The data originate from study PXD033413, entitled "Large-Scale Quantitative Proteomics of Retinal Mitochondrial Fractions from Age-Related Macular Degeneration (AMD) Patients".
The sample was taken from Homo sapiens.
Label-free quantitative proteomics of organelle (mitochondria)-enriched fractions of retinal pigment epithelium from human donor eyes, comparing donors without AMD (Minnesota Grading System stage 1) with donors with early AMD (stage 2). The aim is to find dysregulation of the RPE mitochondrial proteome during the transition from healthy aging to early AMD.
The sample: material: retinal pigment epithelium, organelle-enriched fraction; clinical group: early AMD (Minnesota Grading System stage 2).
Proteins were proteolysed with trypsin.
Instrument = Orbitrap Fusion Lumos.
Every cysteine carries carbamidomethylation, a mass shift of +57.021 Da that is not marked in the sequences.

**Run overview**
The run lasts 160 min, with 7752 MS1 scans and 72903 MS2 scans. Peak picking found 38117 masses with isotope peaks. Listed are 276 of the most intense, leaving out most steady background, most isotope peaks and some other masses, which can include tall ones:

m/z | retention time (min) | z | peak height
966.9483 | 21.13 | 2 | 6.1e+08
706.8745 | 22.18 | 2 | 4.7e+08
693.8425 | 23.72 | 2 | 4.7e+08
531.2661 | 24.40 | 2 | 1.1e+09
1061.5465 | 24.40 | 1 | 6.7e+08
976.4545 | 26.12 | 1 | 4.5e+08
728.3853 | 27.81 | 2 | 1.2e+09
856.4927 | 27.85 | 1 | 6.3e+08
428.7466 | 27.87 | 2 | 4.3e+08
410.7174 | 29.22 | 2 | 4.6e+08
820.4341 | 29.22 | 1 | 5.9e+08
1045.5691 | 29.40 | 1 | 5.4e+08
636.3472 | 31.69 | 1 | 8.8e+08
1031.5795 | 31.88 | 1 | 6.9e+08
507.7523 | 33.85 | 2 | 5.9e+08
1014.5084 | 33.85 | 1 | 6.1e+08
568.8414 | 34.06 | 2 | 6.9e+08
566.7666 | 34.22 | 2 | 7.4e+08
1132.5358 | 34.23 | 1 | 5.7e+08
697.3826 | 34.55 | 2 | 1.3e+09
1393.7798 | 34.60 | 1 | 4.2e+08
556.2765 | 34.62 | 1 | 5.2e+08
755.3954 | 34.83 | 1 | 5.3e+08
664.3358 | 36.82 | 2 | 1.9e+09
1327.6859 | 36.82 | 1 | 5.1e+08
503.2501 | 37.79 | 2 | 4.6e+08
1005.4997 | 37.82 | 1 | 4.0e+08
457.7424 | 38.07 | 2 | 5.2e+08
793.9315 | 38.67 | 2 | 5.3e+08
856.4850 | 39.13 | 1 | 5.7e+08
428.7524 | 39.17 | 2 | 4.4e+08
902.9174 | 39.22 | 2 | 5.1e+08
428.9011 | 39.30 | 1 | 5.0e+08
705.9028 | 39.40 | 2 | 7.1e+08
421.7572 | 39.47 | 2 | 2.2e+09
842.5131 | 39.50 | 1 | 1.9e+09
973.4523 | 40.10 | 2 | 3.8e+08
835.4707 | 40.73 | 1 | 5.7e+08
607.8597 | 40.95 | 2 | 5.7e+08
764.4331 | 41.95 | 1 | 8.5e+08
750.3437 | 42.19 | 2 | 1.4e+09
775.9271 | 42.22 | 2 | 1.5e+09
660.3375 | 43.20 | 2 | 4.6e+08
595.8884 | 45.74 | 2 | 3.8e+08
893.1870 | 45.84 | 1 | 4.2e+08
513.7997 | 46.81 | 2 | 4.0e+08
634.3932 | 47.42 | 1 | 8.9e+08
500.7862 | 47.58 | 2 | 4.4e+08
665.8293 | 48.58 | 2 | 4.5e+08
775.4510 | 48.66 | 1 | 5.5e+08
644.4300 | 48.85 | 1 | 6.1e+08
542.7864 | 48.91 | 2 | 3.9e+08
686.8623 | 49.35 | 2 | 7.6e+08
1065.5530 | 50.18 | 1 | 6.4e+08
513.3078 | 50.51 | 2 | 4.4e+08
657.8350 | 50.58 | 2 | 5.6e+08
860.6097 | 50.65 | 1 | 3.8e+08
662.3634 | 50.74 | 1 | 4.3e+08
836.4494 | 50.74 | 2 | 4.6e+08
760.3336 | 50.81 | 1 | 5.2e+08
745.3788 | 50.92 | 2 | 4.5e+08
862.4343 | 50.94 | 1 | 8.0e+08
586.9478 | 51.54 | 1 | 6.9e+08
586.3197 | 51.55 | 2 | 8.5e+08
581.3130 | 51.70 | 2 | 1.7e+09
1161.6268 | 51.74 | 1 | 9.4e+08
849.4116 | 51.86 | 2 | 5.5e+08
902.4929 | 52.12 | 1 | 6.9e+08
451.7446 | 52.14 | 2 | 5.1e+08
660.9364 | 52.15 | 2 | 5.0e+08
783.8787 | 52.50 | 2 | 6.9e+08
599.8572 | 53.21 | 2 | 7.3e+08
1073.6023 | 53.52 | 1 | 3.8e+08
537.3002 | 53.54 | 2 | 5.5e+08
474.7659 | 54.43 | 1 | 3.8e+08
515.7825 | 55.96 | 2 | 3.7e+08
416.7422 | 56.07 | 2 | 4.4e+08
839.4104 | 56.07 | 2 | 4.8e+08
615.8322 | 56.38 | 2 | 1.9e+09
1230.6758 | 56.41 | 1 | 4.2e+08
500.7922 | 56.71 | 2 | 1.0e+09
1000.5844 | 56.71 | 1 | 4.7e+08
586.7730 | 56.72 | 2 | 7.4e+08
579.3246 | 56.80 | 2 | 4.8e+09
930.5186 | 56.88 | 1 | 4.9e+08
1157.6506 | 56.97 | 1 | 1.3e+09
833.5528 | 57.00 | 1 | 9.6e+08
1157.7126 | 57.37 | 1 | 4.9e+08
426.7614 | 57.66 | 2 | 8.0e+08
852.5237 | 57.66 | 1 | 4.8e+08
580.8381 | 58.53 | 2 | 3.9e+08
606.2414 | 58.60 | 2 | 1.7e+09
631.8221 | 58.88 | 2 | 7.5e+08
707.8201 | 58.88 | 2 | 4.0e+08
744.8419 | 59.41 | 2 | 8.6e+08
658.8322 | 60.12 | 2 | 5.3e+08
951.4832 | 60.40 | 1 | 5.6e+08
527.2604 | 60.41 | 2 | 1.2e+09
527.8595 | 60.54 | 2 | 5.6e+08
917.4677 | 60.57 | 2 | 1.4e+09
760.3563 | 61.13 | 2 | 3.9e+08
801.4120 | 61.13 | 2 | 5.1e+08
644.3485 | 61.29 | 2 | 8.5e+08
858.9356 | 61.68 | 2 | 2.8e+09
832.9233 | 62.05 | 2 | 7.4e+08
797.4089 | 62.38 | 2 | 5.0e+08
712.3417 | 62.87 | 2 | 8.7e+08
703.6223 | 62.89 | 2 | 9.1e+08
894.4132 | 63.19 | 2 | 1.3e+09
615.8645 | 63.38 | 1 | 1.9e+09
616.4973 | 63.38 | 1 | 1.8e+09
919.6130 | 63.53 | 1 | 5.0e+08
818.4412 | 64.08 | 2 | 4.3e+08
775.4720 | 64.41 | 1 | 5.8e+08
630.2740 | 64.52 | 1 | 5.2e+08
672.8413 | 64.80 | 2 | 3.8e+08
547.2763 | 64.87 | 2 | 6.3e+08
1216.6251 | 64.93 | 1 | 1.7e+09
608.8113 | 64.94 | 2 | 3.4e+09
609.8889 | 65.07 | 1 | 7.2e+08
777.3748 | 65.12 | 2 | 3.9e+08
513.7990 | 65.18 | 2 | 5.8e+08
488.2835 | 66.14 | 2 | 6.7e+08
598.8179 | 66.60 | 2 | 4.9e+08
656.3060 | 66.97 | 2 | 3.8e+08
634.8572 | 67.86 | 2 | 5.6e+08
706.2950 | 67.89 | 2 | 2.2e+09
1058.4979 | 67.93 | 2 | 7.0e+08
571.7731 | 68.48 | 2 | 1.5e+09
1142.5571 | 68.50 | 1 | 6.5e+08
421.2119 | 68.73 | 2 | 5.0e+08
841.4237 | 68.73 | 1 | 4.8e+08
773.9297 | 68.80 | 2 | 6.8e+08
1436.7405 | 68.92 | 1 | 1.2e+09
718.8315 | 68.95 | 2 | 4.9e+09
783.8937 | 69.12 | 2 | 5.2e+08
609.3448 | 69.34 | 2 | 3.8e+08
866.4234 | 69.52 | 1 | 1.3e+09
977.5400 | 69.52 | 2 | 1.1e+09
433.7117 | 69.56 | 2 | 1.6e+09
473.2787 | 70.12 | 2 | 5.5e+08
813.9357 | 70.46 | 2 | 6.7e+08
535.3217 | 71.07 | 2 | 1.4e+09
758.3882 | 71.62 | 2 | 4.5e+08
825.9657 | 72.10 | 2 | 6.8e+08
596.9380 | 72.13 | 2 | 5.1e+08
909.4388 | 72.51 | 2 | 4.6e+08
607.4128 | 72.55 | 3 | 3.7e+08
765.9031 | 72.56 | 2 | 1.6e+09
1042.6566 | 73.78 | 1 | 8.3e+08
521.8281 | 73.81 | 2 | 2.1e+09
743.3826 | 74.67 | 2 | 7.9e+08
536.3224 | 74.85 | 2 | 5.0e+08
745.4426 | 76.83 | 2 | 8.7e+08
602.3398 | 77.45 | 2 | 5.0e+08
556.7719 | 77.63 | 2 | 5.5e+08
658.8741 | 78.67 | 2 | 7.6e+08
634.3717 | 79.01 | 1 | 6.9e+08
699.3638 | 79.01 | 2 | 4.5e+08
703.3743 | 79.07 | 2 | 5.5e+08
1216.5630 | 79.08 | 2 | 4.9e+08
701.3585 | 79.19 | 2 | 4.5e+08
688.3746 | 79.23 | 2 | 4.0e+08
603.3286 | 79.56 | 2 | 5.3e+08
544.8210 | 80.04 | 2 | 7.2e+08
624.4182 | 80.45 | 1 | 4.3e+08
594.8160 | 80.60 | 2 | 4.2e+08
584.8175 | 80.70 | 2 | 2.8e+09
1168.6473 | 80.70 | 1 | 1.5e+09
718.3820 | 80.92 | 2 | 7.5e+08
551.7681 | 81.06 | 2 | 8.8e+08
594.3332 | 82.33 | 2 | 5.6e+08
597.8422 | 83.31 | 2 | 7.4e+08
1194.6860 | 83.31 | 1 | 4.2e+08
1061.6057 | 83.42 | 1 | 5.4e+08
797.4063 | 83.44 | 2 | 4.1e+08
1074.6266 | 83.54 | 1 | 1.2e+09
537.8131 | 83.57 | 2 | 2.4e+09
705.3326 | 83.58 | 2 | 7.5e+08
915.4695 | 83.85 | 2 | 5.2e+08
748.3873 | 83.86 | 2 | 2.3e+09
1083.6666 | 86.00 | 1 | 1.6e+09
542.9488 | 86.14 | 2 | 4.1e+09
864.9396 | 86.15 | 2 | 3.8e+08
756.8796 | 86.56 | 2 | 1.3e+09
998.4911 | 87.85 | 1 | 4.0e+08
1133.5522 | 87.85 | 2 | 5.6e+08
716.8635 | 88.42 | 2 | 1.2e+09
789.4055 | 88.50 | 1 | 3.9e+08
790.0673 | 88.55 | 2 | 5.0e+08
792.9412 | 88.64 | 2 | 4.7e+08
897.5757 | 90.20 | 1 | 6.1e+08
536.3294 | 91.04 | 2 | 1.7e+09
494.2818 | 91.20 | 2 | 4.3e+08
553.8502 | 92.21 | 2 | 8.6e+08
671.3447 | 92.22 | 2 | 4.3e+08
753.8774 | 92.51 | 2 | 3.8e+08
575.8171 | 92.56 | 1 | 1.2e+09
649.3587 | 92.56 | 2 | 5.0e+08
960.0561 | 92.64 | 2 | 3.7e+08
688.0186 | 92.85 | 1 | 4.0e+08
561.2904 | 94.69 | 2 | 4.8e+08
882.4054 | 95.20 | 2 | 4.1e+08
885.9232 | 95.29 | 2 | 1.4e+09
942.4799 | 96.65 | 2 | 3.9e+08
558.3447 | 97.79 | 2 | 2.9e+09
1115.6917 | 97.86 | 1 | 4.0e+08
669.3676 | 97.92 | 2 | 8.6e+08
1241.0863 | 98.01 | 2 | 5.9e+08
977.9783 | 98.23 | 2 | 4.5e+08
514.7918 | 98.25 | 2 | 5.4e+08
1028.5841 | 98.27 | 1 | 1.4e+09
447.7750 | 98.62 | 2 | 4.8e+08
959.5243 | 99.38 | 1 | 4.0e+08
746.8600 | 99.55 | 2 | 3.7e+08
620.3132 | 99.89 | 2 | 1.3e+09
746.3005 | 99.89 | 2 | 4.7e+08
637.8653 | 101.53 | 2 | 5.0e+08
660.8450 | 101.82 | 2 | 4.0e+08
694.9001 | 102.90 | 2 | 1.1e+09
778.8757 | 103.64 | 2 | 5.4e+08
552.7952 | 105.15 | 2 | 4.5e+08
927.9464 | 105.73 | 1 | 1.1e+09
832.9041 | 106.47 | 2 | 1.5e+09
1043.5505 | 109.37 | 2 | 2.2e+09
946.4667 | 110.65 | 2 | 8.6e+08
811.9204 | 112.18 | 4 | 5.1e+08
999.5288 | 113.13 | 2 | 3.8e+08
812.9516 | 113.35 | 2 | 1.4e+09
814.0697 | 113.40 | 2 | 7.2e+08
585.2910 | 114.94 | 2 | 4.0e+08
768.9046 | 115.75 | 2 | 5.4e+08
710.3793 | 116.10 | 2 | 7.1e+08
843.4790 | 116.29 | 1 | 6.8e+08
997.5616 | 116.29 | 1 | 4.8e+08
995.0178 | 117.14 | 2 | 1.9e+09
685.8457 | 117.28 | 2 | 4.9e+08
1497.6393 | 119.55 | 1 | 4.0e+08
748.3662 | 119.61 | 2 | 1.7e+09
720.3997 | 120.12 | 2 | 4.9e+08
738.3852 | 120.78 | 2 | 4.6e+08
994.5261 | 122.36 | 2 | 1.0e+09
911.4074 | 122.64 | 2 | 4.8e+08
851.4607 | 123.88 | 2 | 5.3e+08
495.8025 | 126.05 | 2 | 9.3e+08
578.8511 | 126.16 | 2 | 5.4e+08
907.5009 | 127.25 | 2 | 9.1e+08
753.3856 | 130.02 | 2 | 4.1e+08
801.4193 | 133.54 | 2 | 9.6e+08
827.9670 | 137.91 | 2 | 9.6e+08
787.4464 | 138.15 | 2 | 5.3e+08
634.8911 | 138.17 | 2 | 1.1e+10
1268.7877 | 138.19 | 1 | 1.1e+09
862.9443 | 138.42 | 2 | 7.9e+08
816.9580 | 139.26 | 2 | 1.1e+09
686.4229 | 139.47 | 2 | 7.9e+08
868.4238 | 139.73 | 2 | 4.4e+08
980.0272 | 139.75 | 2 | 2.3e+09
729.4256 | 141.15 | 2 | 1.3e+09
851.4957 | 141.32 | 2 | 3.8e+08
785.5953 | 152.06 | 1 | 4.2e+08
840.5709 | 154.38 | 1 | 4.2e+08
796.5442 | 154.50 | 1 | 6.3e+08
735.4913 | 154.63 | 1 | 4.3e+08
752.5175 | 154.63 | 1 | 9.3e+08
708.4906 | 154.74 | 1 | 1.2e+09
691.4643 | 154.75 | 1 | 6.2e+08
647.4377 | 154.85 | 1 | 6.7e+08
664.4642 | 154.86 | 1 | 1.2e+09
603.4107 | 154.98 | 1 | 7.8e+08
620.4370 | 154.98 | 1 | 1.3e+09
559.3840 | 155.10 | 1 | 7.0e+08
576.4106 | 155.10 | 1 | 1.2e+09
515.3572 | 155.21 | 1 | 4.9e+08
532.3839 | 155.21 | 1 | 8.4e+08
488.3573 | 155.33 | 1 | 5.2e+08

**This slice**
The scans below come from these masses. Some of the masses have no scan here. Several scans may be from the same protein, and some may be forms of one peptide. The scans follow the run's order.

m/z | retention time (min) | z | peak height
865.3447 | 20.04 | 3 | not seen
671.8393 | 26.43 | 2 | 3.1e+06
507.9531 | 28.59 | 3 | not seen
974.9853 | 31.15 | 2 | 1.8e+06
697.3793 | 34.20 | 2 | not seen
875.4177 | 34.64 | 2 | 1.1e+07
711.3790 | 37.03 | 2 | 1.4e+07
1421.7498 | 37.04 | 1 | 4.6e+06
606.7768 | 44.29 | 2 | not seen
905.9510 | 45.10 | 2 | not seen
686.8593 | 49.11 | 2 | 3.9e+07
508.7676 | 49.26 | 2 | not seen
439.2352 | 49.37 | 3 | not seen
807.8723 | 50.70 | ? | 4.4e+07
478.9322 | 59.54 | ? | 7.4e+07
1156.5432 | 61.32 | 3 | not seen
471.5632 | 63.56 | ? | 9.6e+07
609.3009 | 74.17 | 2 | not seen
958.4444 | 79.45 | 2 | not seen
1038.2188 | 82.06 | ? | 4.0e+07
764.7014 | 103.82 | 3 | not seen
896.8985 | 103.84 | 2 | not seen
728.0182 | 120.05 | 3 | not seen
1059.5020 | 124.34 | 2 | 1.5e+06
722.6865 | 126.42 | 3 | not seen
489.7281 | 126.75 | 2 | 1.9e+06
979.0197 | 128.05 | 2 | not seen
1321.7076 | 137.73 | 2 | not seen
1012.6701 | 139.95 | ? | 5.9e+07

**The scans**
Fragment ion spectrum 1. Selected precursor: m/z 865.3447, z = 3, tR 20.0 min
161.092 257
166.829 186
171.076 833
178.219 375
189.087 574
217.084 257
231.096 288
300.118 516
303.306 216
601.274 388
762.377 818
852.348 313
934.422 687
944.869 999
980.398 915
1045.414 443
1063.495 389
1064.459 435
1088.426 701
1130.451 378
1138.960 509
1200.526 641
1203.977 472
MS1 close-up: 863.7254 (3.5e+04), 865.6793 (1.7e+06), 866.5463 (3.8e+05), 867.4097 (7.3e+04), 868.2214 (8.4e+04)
Peaks accounted for: y16++ (944.869); y17++ (980.398); b2-H2O (171.076); y6 (762.377); y19++ (1088.426); y8 (934.422); y10 (1200.526); b2 (189.087); b3-H2O (300.118); y20++ (1138.960); y20-NH3++ (1130.451); internal-TE (231.096); a2 (161.092); internal-SE (217.084)
Best candidate: STETSEAGEEEEDHEGDSENKER
Confidence in the match: very likely
Other candidates: none in contention

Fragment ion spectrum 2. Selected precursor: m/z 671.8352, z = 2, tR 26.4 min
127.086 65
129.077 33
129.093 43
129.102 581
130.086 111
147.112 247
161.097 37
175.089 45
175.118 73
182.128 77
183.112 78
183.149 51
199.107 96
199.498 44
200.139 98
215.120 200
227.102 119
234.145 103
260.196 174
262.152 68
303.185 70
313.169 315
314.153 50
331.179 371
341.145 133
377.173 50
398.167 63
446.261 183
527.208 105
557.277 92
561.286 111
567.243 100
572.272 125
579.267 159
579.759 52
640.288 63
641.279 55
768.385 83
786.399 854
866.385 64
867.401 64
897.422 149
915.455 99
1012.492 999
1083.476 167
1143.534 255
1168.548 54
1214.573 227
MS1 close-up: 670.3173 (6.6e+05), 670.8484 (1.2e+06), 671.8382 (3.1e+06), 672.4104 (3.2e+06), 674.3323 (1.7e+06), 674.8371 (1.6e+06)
Peaks accounted for: y9 (1012.492); y7 (786.399); y1-H2O (129.102); b3 (331.179); b3-H2O (313.169); y10 (1143.534); y1 (147.112); y11 (1214.573); y4 (446.261); y2 (260.196); b10 (1083.476); b8 (897.422); internal-PQD (341.145); y10++ (572.272); internal-PE (227.102); y1-NH3 (130.086); y5 (561.286); internal-PQDGE (527.208); internal-PEPQD (567.243); b2 (200.139); internal-PE-CO (199.107); b5 (557.277); y7-H2O (768.385); b2-NH3 (183.112); b2-H2O (182.128); a3 (303.185); internal-PQDG (398.167); b3-NH3 (314.153)
Best candidate: KAMPEPQDGELK
Confidence in the match: near certain
Other candidates: none in contention

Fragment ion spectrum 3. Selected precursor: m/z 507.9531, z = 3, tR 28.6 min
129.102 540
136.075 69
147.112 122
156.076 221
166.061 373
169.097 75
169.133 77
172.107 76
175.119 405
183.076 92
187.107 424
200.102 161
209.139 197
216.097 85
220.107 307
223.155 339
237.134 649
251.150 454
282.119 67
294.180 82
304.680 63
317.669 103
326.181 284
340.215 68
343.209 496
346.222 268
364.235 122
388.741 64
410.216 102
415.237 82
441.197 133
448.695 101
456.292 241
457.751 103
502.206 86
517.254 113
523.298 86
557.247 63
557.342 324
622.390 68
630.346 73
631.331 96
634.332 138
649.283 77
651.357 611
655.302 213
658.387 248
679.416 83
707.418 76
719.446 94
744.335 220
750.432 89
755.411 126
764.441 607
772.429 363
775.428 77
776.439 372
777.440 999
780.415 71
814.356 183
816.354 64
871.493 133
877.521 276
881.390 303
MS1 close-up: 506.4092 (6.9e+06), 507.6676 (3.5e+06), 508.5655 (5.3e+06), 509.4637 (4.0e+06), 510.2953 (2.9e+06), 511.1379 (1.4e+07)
Peaks accounted for: b6 (651.357); y3 (343.209); y1 (175.119); y7 (772.429); y5 (557.342); b6++ (326.181); y6 (658.387); y4 (456.292); b6-NH3 (634.332); y8 (871.493); y7-NH3 (755.411); b6-NH3++ (317.669); b4 (410.216); b7 (750.432); b5 (523.298); y3++ (172.107); b12-NH3++ (630.346); internal-SGH (282.119)
Best candidate: KSGHLQVNTTLPAR
Confidence in the match: near certain
Other candidates: none in contention

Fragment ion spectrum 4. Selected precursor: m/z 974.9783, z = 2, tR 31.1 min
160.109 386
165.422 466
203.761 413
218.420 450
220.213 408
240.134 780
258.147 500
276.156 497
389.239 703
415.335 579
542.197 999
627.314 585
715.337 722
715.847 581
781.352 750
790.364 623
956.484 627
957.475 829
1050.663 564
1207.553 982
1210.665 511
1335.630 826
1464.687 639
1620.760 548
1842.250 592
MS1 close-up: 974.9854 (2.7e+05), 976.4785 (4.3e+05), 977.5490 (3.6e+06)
Peaks accounted for: y10 (1207.553); y11 (1335.630); b13++ (715.337); y3 (389.239); y12 (1464.687); y14 (1620.760); y2-H2O (258.147); y2 (276.156)
Best candidate: AKEGVEKAEETEQMIEK
Confidence in the match: very likely
Other candidates: none in contention

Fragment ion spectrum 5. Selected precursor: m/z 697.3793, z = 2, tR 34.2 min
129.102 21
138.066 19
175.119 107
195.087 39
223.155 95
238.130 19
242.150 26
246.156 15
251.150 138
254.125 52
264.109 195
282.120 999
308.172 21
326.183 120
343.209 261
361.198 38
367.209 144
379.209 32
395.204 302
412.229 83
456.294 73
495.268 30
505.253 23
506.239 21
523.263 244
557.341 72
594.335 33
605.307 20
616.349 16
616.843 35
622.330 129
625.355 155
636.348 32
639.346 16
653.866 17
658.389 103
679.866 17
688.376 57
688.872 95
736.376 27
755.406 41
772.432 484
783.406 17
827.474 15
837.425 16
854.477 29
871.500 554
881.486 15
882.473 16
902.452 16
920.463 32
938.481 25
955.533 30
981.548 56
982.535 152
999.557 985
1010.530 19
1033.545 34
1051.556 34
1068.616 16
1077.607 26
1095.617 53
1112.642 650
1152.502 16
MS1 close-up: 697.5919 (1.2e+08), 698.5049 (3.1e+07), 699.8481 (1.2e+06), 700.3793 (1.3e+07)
Against scan 3, this peptide measures about 128.09 Da lighter. The peaks in common include scan 3's y1, y3, y4, y5, y6, y7 and y8. Moved by the same mass: that scan's b4 to 282.120 (b3 here), b5 to 395.204 (b4 here), b6 to 523.263 (b5 here), b7 to 622.330 (b6 here).
Peaks accounted for: b3 (282.120); y9 (999.557); y10 (1112.642); y8 (871.500); y7 (772.432); b4 (395.204); y3 (343.209); b5 (523.263); b3-H2O (264.109); y11++ (625.355); y9-NH3 (982.535); a4 (367.209); internal-HL (251.150); b6 (622.330); y3-NH3 (326.183); y1 (175.119); y6 (658.389); parent-NH3++ (688.872); internal-HL-CO (223.155); y4 (456.294); y5 (557.341); parent-H2O++ (688.376); y9-H2O (981.548); y10-NH3 (1095.617); a3 (254.125); y7-NH3 (755.406); internal-GH (195.087); y11-NH3++ (616.843); b10-H2O (1033.545); b10 (1051.556); a6 (594.335); internal-HLQ (379.209); b9-H2O (920.463); a5 (495.268); y8-NH3 (854.477); b7 (736.376); internal-LQ (242.150); b5-H2O (505.253); internal-GHL (308.172); b5-NH3 (506.239); b6-NH3 (605.307); y12++ (653.866); b8 (837.425); y11-H2O++ (616.349); y2 (246.156)
Best candidate: SGHLQVNTTLPAR
Confidence in the match: near certain
Other candidates: none in contention

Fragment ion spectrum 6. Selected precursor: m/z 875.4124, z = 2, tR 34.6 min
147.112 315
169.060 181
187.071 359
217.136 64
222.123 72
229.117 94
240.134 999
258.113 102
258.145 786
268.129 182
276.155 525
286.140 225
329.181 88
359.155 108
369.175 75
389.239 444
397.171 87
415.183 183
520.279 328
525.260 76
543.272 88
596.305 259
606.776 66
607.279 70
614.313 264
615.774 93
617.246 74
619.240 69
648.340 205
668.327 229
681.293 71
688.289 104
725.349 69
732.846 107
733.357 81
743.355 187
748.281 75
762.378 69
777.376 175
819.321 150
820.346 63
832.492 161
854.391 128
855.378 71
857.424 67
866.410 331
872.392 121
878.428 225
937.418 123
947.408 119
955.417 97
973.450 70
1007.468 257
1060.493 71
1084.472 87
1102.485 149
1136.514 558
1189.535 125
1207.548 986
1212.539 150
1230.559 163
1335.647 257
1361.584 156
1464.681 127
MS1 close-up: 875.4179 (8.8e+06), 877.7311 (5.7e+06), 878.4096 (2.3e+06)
Relative to scan 4, this peptide measures about 199.13 Da lighter. The peaks in common include scan 4's y2, y3, y10, y11 and y12. Shifted by that mass, divided by the ion's charge: that scan's b13++ to 615.774 (b11++ here).
Peaks accounted for: y10 (1207.548); a3 (258.145); y9 (1136.514); y2 (276.155); y3 (389.239); b2 (187.071); parent-H2O++ (866.410); y4 (520.279); y1 (147.112); b6 (614.313); b6-H2O (596.305); y8 (1007.468); y11 (1335.647); y11++ (668.327); y7 (878.428); b3 (286.140); y5 (648.340); b7 (743.355); b4 (415.183); b3-H2O (268.129); b2-H2O (169.060); y6 (777.376); b11 (1230.559); b12 (1361.584); b11-H2O (1212.539); b10 (1102.485); b8-H2O (854.391); y12 (1464.681); y10-H2O (1189.535); b8 (872.392); internal-TEQ (359.155); y12++ (732.846); internal-VE (229.117); b11++ (615.774); internal-EKA (329.181); b5 (543.272); b4-H2O (397.171); b10-H2O (1084.472); b5-H2O (525.260); b12++ (681.293); b8-NH3 (855.378); b9 (973.450); b11-H2O++ isotope (607.279); b7-H2O (725.349); b11-H2O++ (606.776)
Best candidate: EGVEKAEETEQMIEK
Confidence in the match: near certain
Other candidates: none in contention

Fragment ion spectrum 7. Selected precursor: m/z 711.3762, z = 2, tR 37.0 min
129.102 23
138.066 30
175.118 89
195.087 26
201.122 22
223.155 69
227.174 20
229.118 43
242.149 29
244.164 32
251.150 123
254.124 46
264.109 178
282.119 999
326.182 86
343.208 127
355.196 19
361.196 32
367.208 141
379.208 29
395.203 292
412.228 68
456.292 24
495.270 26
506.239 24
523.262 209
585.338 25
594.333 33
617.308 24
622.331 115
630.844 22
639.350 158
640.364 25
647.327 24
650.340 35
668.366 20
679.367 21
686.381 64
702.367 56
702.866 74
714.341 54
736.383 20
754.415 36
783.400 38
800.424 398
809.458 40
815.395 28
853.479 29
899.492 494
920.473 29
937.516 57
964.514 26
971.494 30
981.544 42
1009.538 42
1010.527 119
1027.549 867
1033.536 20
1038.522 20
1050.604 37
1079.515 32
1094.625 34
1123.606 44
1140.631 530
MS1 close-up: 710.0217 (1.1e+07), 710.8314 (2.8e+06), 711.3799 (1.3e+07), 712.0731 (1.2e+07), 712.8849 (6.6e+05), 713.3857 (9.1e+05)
Compared with scan 5, the neutral mass is about 27.99 Da heavier. Shared peaks include scan 5's b3, b4, b5, b6, y1, y3 and y4. Shifted by that mass: that scan's y5 to 585.338, y6 to 686.381, y7 to 800.424, y8 to 899.492, y9 to 1027.549.
Peaks accounted for: b3 (282.119); y9 (1027.549); y10 (1140.631); y8 (899.492); y7 (800.424); b4 (395.203); b5 (523.262); b3-H2O (264.109); y11++ (639.350); a4 (367.208); y3 (343.208); internal-HL (251.150); y9-NH3 (1010.527); b6 (622.331); y1 (175.118); y3-NH3 (326.182); parent-NH3++ (702.866); internal-HL-CO (223.155); y6 (686.381); parent-H2O++ (702.367); a3 (254.124); y10-NH3 (1123.606); y9-H2O (1009.538); y7-NH3 (783.400); a6 (594.333); internal-HLQ (379.208); internal-LQ (242.149); internal-GH (195.087); a5 (495.270); y5 (585.338); b5-NH3 (506.239); y4 (456.292); y6-H2O (668.366)
Best candidate: SGHLQVNTT[Formyl]LPAR
Confidence in the match: very likely
Other candidates: SGHLQVNT[Formyl]TLPAR, long shot

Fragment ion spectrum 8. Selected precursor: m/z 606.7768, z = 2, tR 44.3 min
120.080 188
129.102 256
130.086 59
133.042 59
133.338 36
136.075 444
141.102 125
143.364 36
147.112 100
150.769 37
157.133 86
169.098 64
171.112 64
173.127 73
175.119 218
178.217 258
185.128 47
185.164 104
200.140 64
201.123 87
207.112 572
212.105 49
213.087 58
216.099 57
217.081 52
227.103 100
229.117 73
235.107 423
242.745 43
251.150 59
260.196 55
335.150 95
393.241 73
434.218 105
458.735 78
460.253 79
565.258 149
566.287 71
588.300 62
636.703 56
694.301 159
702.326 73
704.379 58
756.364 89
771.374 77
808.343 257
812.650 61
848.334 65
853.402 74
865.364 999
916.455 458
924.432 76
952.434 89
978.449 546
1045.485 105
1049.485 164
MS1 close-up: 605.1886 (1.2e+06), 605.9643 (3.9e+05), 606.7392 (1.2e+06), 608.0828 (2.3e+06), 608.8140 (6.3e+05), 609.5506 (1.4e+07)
Peaks accounted for: y7 (865.364); a2 (207.112); y8 (978.449); imm(Y) (136.075); b2 (235.107); y6 (808.343); y1 (175.119); y9 (1049.485); y5 (694.301); y4 (565.258); y3 (434.218); y2 (335.150); internal-AL-CO (157.133); y7-NH3 (848.334); internal-LG (171.112); imm(C(cam)) (133.042); internal-AL (185.128)
Best candidate: YALGNEMVCR
Confidence in the match: near certain
Other candidates: none in contention

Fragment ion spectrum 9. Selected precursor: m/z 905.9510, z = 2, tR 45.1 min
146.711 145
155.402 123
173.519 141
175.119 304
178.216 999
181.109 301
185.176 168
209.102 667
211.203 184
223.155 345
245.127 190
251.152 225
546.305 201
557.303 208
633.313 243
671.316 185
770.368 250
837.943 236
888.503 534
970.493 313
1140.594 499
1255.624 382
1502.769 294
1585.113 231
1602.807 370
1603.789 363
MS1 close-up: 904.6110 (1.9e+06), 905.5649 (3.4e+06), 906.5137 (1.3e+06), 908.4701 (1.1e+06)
Peaks accounted for: b2 (209.102); y10 (1140.594); y11 (1255.624); y14 (1602.807); internal-IH-CO (223.155); y8 (970.493); y1 (175.119); a2 (181.109); y6 (770.368); y5 (633.313); internal-IH (251.152); y2-NH3 (245.127); b6 (671.316)
Best candidate: HATFVDGLSIHHSFSR
Confidence in the match: very likely
Other candidates: none in contention

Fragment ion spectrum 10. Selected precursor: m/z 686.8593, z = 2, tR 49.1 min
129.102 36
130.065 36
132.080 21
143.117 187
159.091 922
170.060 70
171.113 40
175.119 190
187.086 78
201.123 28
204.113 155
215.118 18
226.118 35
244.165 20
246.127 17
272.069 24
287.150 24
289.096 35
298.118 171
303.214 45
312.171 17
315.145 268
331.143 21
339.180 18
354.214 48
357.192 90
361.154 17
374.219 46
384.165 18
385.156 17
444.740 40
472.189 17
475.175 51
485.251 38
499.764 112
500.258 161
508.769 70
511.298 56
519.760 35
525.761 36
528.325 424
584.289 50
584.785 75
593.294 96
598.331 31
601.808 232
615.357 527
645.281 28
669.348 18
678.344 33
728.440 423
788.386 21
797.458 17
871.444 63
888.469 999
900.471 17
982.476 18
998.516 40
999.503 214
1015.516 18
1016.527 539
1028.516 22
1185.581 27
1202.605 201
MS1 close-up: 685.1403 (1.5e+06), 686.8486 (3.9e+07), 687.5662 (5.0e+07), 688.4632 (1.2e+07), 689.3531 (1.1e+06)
Peaks accounted for: y7 (888.469); imm(W) (159.091); y8 (1016.527); y5 (615.357); y4 (528.325); y6 (728.440); internal-WQ (315.145); y9++ (601.808); y8-NH3 (999.503); y9 (1202.605); y1 (175.119); a2 (143.117); y8-NH3++ (500.258); y8-H2O++ (499.764); y9-NH3++ (593.294); b3 (357.192); y8++ (508.769); y7-NH3 (871.444); y4-NH3 (511.298); internal-WQC (475.175); internal-PQK (354.214); y2 (303.214); y7++ (444.740); y8-H2O (998.516); b2 (171.113); b4 (485.251); internal-PQ (226.118); internal-QC (289.096); parent-NH3++ (678.344); y5-NH3 (598.331); internal-LS (201.123); b5 (645.281); y9-NH3 (1185.581); internal-WQ-CO (287.150); b3-H2O (339.180); internal-CLS (361.154)
Best candidate: GIWQCLSPQKR
Confidence in the match: near certain
Other candidates: none in contention

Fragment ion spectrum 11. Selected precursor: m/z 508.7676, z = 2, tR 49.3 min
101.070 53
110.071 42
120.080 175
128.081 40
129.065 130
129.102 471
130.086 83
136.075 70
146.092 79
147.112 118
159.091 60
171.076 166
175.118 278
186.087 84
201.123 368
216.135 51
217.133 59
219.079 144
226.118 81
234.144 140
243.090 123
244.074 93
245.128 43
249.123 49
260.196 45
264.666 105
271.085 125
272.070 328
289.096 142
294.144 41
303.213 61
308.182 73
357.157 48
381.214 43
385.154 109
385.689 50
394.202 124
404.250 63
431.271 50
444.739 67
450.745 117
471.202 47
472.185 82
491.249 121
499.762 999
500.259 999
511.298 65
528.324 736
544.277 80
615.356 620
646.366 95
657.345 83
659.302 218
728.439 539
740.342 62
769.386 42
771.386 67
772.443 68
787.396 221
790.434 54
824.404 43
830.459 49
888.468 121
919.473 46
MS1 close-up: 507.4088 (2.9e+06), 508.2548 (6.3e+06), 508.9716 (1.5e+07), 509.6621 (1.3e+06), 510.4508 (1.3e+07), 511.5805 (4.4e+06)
Against scan 10, the neutral mass is about 356.18 Da lighter. Recurring here: that scan's y1, y2, y4, y5, y6, y7 and y7++. Shifted by that mass: that scan's b5 to 289.096 (b2 here).
Peaks accounted for: parent-H2O++ (499.762); parent-NH3++ (500.259); y4 (528.324); y5 (615.356); y6 (728.439); internal-LS (201.123); b2-NH3 (272.070); y1 (175.118); b2 (289.096); b2-H2O (271.085); y7 (888.468); b3-NH3 (385.154); y4++ (264.666); b4-NH3 (472.185); internal-PQ (226.118); y5++ (308.182); y7++ (444.739); y4-NH3 (511.298); y2 (303.213); a1 (101.070); y3 (431.271); b4-H2O (471.202); b7-H2O (824.404)
Best candidate: QCLSPQKR
Confidence in the match: near certain
Other candidates: none in contention

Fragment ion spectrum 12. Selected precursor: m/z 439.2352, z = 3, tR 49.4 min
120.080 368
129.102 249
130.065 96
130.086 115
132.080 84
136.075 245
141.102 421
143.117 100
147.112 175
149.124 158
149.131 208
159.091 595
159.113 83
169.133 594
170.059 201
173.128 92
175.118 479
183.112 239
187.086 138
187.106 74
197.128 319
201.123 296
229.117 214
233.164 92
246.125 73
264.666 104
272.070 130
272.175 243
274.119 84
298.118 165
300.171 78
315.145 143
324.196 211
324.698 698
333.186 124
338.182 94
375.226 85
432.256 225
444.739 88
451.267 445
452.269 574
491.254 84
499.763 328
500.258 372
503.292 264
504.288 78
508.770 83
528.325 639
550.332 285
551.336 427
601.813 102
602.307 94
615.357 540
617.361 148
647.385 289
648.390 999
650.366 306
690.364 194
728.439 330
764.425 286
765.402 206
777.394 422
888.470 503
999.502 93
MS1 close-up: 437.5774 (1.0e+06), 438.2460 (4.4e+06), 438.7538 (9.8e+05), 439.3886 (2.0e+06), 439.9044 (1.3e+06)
Compared with scan 10, this peptide measures about 57.02 Da lighter. Shared peaks include scan 10's y1, y4, y5, y6, y7, y7++, y8++ and y9++. Moved by the same mass: that scan's b3 to 300.171 (b2 here).
Peaks accounted for: y4 (528.325); imm(W) (159.091); y5 (615.357); y7 (888.470); y1 (175.118); y8-NH3++ (500.258); y6 (728.439); y8-H2O++ (499.763); a2 (272.175); y4++ (264.666); y9++ (601.813); y8-NH3 (999.502); y7++ (444.739); y8++ (508.770); b2 (300.171)
Best candidate: IWQCLSPQKR
Confidence in the match: near certain
Other candidates: none in contention

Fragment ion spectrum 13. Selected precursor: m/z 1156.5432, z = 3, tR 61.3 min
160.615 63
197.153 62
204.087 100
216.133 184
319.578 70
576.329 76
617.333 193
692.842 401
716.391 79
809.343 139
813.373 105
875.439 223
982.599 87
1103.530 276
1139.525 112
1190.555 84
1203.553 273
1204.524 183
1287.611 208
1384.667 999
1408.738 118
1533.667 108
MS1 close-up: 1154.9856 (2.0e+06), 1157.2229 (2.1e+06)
Peaks accounted for: y13 (1384.667); y13++ (692.842); y10 (1103.530); b12 (1203.553); y8 (875.439); y12 (1287.611); internal-SK (216.133); b22++ (1139.525); b15 (1533.667); b8 (813.373); y11 (1190.555); y5 (576.329)
Best candidate: LSSVSSHDSGFVSQDATYSKPPSPMPSDITSQK
Confidence in the match: very likely
Other candidates: none in contention

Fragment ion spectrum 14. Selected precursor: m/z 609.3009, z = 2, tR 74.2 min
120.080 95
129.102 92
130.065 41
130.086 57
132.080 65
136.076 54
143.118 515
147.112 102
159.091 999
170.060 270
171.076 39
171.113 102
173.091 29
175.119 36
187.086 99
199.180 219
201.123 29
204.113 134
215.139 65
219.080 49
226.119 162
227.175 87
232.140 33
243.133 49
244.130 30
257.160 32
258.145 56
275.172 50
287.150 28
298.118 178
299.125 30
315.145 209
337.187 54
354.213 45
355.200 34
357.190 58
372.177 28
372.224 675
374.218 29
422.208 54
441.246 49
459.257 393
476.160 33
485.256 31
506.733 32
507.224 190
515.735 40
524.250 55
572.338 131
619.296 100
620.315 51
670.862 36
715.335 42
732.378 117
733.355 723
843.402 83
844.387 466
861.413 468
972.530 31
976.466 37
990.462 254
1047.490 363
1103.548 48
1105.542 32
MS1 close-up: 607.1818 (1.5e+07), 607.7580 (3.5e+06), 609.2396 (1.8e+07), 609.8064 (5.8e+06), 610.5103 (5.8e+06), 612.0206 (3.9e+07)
Compared with scan 10, this peptide measures about 155.12 Da lighter. Recurring here: scan 10's b2 and b3. Moved by the same mass, divided by the ion's charge: scan 10's y8 to 861.413 (y7 here), y9 to 1047.490 (y8 here), y9++ to 524.250 (y8++ here).
Peaks accounted for: imm(W) (159.091); y3 (372.224); a2 (143.118); y7 (861.413); y7-NH3 (844.387); y4 (459.257); y8 (1047.490); internal-PQ (226.119); y5 (572.338); y1 (147.112); b2 (171.113); y1-H2O (129.102); y7-H2O (843.402); b3 (357.190); y1-NH3 (130.086); y2-NH3 (258.145); y8++ (524.250); y7-H2O++ (422.208); y2 (275.172); y4-H2O (441.246); y3-H2O (354.213); y8-NH3++ (515.735); y3-NH3 (355.200); internal-WQ[Deamidated]C (476.160); y2-H2O (257.160); internal-LS (201.123)
Best candidate: GIWQ[Deamidated]CLSPQK
Confidence in the match: very likely
Other candidates: none in contention

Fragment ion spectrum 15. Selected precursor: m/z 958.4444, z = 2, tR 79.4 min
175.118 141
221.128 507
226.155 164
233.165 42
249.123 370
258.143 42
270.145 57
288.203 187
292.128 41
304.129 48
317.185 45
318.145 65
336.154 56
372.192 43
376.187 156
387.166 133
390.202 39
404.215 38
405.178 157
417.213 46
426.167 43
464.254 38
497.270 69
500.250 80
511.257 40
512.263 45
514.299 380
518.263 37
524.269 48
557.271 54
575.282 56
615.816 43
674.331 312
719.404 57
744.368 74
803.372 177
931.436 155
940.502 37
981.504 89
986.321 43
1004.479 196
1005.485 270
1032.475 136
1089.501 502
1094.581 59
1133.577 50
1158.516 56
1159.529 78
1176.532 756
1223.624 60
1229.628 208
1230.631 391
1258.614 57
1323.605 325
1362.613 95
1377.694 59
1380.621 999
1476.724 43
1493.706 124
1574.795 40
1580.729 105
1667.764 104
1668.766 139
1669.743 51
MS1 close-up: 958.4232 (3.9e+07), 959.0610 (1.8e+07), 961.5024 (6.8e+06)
Peaks accounted for: y12 (1380.621); y10 (1176.532); a2 (221.128); y9 (1089.501); y4 (514.299); b2 (249.123); y11 (1323.605); y5 (674.331); y2 (288.203); y6 (803.372); b4-H2O (405.178); y7 (931.436); y1 (175.118); y15 isotope (1668.766); y8 (1032.475); y13 (1493.706); y14 (1580.729); y15 (1667.764); y12-H2O (1362.613); y10-H2O isotope (1159.529); y4-NH3 (497.270); b3-H2O (318.145); b3 (336.154); b6-H2O (575.282); y10-H2O (1158.516); internal-SLG (258.143); internal-GFS (292.128); b5-H2O (518.263)
Best candidate: TFSSLGFSGTQECPELR
Confidence in the match: near certain
Other candidates: none in contention
Probable co-eluting peptide: LFDYFPKPYPNSEAAR [z=2] - b3 (376.187); y7 (744.368); y9 (1004.479); y11 (1229.628)

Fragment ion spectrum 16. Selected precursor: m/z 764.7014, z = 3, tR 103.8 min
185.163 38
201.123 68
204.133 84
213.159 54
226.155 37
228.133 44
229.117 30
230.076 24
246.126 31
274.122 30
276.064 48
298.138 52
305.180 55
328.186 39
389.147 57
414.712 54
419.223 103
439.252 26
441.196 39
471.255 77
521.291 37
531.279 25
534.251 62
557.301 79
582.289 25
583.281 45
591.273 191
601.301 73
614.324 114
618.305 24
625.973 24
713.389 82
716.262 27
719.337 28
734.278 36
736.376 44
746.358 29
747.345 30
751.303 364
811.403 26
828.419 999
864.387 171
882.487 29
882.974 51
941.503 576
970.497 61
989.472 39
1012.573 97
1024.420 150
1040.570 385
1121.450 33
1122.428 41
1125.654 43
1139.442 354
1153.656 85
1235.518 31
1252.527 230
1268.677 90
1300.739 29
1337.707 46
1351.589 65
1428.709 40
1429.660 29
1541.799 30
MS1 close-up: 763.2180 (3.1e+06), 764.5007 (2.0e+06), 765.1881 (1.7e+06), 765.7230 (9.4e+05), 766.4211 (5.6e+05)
Peaks accounted for: b8 (828.419); b9 (941.503); b10 (1040.570); y7 (751.303); y10 (1139.442); y11 (1252.527); y6 (591.273); y8 (864.387); y9 (1024.420); b6 (614.324); y4 (419.223); a10 (1012.573); b12 (1268.677); b11 (1153.656); y2 (204.133); b7 (713.389); b5 (557.301); b9++ (471.255); internal-IS (201.123); y12 (1351.589); y5 (534.251); internal-LDC (389.147); y3 (305.180); internal-IV (213.159); b8++ (414.712); internal-DC (276.064); a11 (1125.654); b13 (1428.709); internal-VDI (328.186); internal-IV-CO (185.163); y7-NH3 (734.278); internal-CL-CO (246.126); internal-CL (274.122); b14 (1541.799); internal-DI (229.117); internal-DN (230.076)
Best candidate: RISAEGVDIVLDCLCGDNTGK
Confidence in the match: near certain
Other candidates: none in contention

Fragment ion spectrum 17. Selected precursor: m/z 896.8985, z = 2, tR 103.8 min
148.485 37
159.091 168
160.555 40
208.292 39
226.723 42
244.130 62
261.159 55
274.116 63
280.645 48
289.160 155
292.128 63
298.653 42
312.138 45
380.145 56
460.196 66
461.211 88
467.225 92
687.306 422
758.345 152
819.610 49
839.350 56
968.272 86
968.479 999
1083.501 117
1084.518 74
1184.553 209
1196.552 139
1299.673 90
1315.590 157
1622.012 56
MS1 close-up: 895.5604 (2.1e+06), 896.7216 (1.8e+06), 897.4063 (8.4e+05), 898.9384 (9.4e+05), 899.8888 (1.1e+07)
Peaks accounted for: y9 (968.479); y6 (687.306); y11 (1184.553); imm(W) (159.091); y12 (1315.590); y2 (289.160); y7 (758.345); y10 (1083.501); y4 (461.211); b4-H2O (460.196); b3 (292.128); b3-H2O (274.116)
Best candidate: FGSWMTDPLAPEGDNR
Confidence in the match: near certain
Other candidates: none in contention

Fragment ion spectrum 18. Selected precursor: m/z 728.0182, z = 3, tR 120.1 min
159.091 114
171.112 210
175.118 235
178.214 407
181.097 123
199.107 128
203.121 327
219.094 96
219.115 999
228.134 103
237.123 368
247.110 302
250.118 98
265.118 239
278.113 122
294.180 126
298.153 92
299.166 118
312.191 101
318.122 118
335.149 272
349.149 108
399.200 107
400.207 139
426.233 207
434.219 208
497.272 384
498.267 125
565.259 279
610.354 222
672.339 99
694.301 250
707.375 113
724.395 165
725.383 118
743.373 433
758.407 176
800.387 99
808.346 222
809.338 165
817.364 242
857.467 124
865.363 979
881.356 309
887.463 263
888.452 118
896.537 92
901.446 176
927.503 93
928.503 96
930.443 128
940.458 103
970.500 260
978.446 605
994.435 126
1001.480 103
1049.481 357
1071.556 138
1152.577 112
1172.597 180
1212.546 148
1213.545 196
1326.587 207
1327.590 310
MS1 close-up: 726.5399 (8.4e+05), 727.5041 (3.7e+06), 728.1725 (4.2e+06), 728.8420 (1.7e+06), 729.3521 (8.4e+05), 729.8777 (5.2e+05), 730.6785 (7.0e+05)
Against scan 8, this peptide measures about 969.49 Da heavier. The peaks in common include that scan's y2, y3, y4, y5, y6, y7, y8 and y9.
Peaks accounted for: a2 (219.115); y7 (865.363); y8 (978.446); b7 (743.373); internal-PTINA (497.272); y9 (1049.481); y11 isotope (1327.590); b2 (247.110); y4 (565.259); y2 (335.149); b9 (970.500); y5 (694.301); y1 (175.118); internal-PTINAI (610.354); y6 (808.346); internal-LG (171.112); y3 (434.219); y11 (1326.587); internal-PTIN (426.233); y10 isotope (1213.545); y10 (1212.546); internal-PT (199.107); internal-PTI-H2O (294.180); internal-PT-H2O (181.097); internal-NY (278.113); y2-NH3 (318.122); internal-NYA (349.149); internal-IN (228.134); internal-PTI (312.191); b6 (672.339); internal-NY-CO (250.118)
Best candidate: M[Oxidation]VPTINAINYALGNEMVCR
Confidence in the match: near certain
Other candidates: none in contention

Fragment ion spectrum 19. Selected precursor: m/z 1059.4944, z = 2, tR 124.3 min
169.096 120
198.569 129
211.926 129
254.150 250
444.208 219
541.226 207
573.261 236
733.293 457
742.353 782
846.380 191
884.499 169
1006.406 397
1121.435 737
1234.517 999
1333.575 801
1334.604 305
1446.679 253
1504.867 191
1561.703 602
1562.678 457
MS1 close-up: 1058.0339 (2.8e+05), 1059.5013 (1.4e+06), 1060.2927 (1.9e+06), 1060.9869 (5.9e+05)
Peaks accounted for: y11 (1234.517); y12 (1333.575); y10 (1121.435); y14 (1561.703); y7 (733.293); y9 (1006.406); y13 (1446.679); b3-H2O (254.150); y6 (573.261); y8 (846.380)
Best candidate: ISAEGVDIVLDCLCGD[Dehydrated]NTGK
Confidence in the match: long shot
Other candidates: ISAEGVDIVLDCLCGDNT[Dehydrated]GK, long shot

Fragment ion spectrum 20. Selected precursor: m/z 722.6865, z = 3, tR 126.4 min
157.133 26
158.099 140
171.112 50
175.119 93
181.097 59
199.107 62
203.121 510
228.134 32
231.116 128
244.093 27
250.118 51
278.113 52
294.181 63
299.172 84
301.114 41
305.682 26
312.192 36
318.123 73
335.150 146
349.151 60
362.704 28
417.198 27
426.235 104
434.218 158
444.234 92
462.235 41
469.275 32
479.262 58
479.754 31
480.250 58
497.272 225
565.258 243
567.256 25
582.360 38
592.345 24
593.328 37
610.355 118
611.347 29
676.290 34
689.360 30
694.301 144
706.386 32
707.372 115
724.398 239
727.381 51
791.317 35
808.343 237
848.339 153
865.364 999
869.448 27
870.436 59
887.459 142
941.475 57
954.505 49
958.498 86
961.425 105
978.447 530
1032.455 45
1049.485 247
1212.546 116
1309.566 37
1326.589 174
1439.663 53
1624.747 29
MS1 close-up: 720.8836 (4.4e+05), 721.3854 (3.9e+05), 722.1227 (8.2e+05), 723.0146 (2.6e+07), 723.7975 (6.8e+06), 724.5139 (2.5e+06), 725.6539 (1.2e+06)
Against scan 18, this peptide measures about 16.00 Da lighter. The peaks in common include that scan's y4, y5, y6, y7, y8, y9, y10 and y11. Moved by the same mass: scan 18's b2 to 231.116, b7 to 727.381, b9 to 954.505.
Peaks accounted for: y7 (865.364); y8 (978.447); a2 (203.121); y9 (1049.485); y4 (565.258); y6 (808.343); internal-PTINA (497.272); y11 (1326.589); y3 (434.218); y7-NH3 (848.339); y2 (335.150); y5 (694.301); b2 (231.116); internal-PTINAI (610.355); y10 (1212.546); y8-NH3 (961.425); internal-PTIN (426.235); y1 (175.119); internal-INA (299.172); y2-NH3 (318.123); internal-PTI-H2O (294.181); internal-PT (199.107); internal-NYA (349.151); internal-PT-H2O (181.097); y12 (1439.663); internal-NY (278.113); internal-NY-CO (250.118); b7 (727.381); internal-LG (171.112); b9 (954.505); y9-NH3 (1032.455); internal-GNE (301.114); internal-AINY (462.235); y11-NH3 (1309.566); internal-PTI (312.192); y6-NH3 (791.317); y5-H2O (676.290); internal-IN (228.134); y14 (1624.747); internal-NE (244.093)
Best candidate: MVPTINAINYALGNEMVCR
Confidence in the match: near certain
Other candidates: none in contention

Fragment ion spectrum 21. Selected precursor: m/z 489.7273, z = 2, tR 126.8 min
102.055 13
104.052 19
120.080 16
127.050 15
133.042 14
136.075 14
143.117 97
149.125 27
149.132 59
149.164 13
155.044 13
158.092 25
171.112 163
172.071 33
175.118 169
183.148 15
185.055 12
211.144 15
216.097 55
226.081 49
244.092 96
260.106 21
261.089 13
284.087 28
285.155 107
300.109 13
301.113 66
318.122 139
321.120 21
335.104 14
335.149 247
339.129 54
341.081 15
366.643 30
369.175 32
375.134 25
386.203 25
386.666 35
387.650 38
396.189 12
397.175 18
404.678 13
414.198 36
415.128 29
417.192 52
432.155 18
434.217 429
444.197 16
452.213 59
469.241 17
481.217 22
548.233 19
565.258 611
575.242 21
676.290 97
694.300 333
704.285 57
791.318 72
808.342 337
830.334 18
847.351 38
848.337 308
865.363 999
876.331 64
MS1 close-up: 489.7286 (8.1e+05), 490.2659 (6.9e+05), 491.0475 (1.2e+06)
Compared with scan 8, the neutral mass is about 234.10 Da lighter. Recurring here: scan 8's y1, y2, y3, y4, y5, y6 and y7.
Peaks accounted for: y7 (865.363); y4 (565.258); y3 (434.217); y6 (808.342); y5 (694.300); y7-NH3 (848.337); y2 (335.149); y1 (175.118); b2 (171.112); y2-NH3 (318.122); b3 (285.155); y5-H2O (676.290); a2 (143.117); internal-NE (244.092); y6-NH3 (791.318); internal-GNE (301.113); internal-NE-CO (216.097); y3-NH3 (417.192); internal-NE-H2O (226.081); y7-H2O (847.351); b4 (414.198); internal-GN (172.071); a4 (386.203); internal-NEM (375.134); y1-NH3 (158.092); parent-NH3++ (481.217); internal-VC (260.106); y4-NH3 (548.233); imm(M) (104.052); b4-NH3 (397.175); internal-GNEM (432.155); imm(C(cam)) (133.042); internal-EM (261.089); imm(E) (102.055); y6++ (404.678); b4-H2O (396.189)
Best candidate: LGNEMVCR
Confidence in the match: near certain
Other candidates: none in contention

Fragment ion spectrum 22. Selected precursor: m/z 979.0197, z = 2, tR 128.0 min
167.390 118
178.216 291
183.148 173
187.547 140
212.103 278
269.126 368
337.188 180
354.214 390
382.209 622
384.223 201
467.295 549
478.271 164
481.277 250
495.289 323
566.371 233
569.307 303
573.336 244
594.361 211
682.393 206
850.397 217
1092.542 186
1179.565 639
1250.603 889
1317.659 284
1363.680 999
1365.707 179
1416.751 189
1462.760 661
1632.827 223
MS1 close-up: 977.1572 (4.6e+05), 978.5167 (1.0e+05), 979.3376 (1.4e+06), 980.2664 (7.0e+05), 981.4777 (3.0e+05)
Peaks accounted for: y12 (1363.680); y11 (1250.603); y13 (1462.760); y10 (1179.565); b4 (382.209); a5 (467.295); a4 (354.214); internal-PNG (269.126); b5 (495.289); internal-PN (212.103); internal-PNGLV (481.277); y15 (1632.827); y7 (850.397); b6 (594.361); internal-NGLV (384.223); y9 (1092.542); a2 (183.148); b5-NH3 (478.271)
Best candidate: LPNGLVIASLENYS[Formyl]PVSR
Confidence in the match: long shot
Other candidates: LPNGLVIASLENYSPVS[Formyl]R, long shot

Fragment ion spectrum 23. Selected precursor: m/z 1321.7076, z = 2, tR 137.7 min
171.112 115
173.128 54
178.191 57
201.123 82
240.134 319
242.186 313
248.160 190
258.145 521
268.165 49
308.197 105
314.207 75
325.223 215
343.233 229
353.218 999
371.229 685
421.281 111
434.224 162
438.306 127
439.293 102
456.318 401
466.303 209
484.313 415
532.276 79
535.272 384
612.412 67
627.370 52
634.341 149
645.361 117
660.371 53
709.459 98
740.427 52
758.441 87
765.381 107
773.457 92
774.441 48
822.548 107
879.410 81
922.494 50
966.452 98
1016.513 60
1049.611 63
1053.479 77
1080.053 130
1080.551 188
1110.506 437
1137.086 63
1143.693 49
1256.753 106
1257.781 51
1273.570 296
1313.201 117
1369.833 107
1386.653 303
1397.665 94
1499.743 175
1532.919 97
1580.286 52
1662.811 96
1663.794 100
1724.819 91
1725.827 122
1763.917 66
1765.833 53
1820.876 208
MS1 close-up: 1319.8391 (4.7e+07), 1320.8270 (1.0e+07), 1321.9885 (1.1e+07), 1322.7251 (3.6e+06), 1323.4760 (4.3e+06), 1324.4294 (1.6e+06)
Peaks accounted for: b4-H2O (353.218); b4 (371.229); b3 (258.145); y11 (1110.506); b5 (484.313); a5 (456.318); y5 (535.272); b3-H2O (240.134); internal-LK (242.186); y13 (1386.653); y12 (1273.570); a4 (343.233); b5-H2O (466.303); y17 (1820.876); y2 (248.160); y20++ isotope (1080.551); y14 (1499.743); y4 (434.224); y6 (634.341); y20++ (1080.053); internal-PLGTYI (645.361); parent-NH3++ (1313.201); b2 (171.112); y7 (765.381); b8 (822.548); b13 (1369.833); b12 (1256.753); y9 (966.452); b7 (709.459); b14 (1532.919); y15 (1662.811); b14-NH3++ (758.441); internal-LS (201.123); internal-PLGTY (532.276); y10 (1053.479); internal-LSL (314.207); b6 (612.412); internal-LS-CO (173.128); internal-PLG (268.165)
Best candidate: GLSLLKPLGTYILYGSSNMVTGETK
Confidence in the match: near certain
Other candidates: none in contention

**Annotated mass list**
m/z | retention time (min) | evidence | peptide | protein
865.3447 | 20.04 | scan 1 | STETSEAGEEEEDHEGDSENKER | VAT1L
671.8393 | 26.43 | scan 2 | KAMPEPQDGELK | VAT1L
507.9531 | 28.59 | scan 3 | KSGHLQVNTTLPAR | RGR
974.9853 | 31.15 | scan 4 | AKEGVEKAEETEQMIEK | VAT1L
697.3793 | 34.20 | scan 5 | SGHLQVNTTLPAR | RGR
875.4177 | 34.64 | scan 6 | EGVEKAEETEQMIEK | VAT1L
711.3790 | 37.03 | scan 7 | SGHLQVNTT[Formyl]LPAR (site uncertain) | RGR
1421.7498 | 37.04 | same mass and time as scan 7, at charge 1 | SGHLQVNTT[Formyl]LPAR (site uncertain) | RGR
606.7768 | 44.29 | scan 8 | YALGNEMVCR | RGR
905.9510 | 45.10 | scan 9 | HATFVDGLSIHHSFSR | CEMIP2
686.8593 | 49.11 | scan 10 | GIWQCLSPQKR | RGR
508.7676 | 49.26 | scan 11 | QCLSPQKR | RGR
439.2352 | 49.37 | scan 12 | IWQCLSPQKR | RGR
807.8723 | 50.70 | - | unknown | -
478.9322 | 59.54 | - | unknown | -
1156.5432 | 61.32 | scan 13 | LSSVSSHDSGFVSQDATYSKPPSPMPSDITSQK | MTSS2
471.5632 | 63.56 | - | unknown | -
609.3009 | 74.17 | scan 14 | GIWQ[Deamidated]CLSPQK | RGR
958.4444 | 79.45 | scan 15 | TFSSLGFSGTQECPELR | CYP20A1
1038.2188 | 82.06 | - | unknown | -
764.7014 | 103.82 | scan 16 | RISAEGVDIVLDCLCGDNTGK | VAT1L
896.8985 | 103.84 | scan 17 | FGSWMTDPLAPEGDNR | OLFM1 (or a close relative)
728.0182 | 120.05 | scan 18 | M[Oxidation]VPTINAINYALGNEMVCR | RGR
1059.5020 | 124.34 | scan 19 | ISAEGVDIVLDCLCGD[Dehydrated]NTGK (only a guess) | VAT1L, if the peptide is right
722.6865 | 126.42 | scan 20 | MVPTINAINYALGNEMVCR | RGR
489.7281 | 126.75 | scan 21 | LGNEMVCR | RGR
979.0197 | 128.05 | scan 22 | LPNGLVIASLENYS[Formyl]PVSR (only a guess) | UQCRC2, if the peptide is right
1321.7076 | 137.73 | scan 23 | GLSLLKPLGTYILYGSSNMVTGETK | VAT1L
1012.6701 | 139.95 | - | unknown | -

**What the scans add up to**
- Scans 1, 2, 4, 6, 16 and 23: 6 peptides of Synaptic vesicle membrane protein VAT-1 homolog-like (VAT1L, Q9HCJ6). These scans cover residues 2-18, 61-72, 241-286 and 392-414 of its 419 residues. Scan 19 may belong here too.
- Scans 3, 5, 7, 8, 10, 11, 12, 14, 18, 20 and 21: 9 peptides of RPE-retinal G protein-coupled receptor (RGR, P47804). These scans cover residues 205-218 and 256-285 of its 291 residues.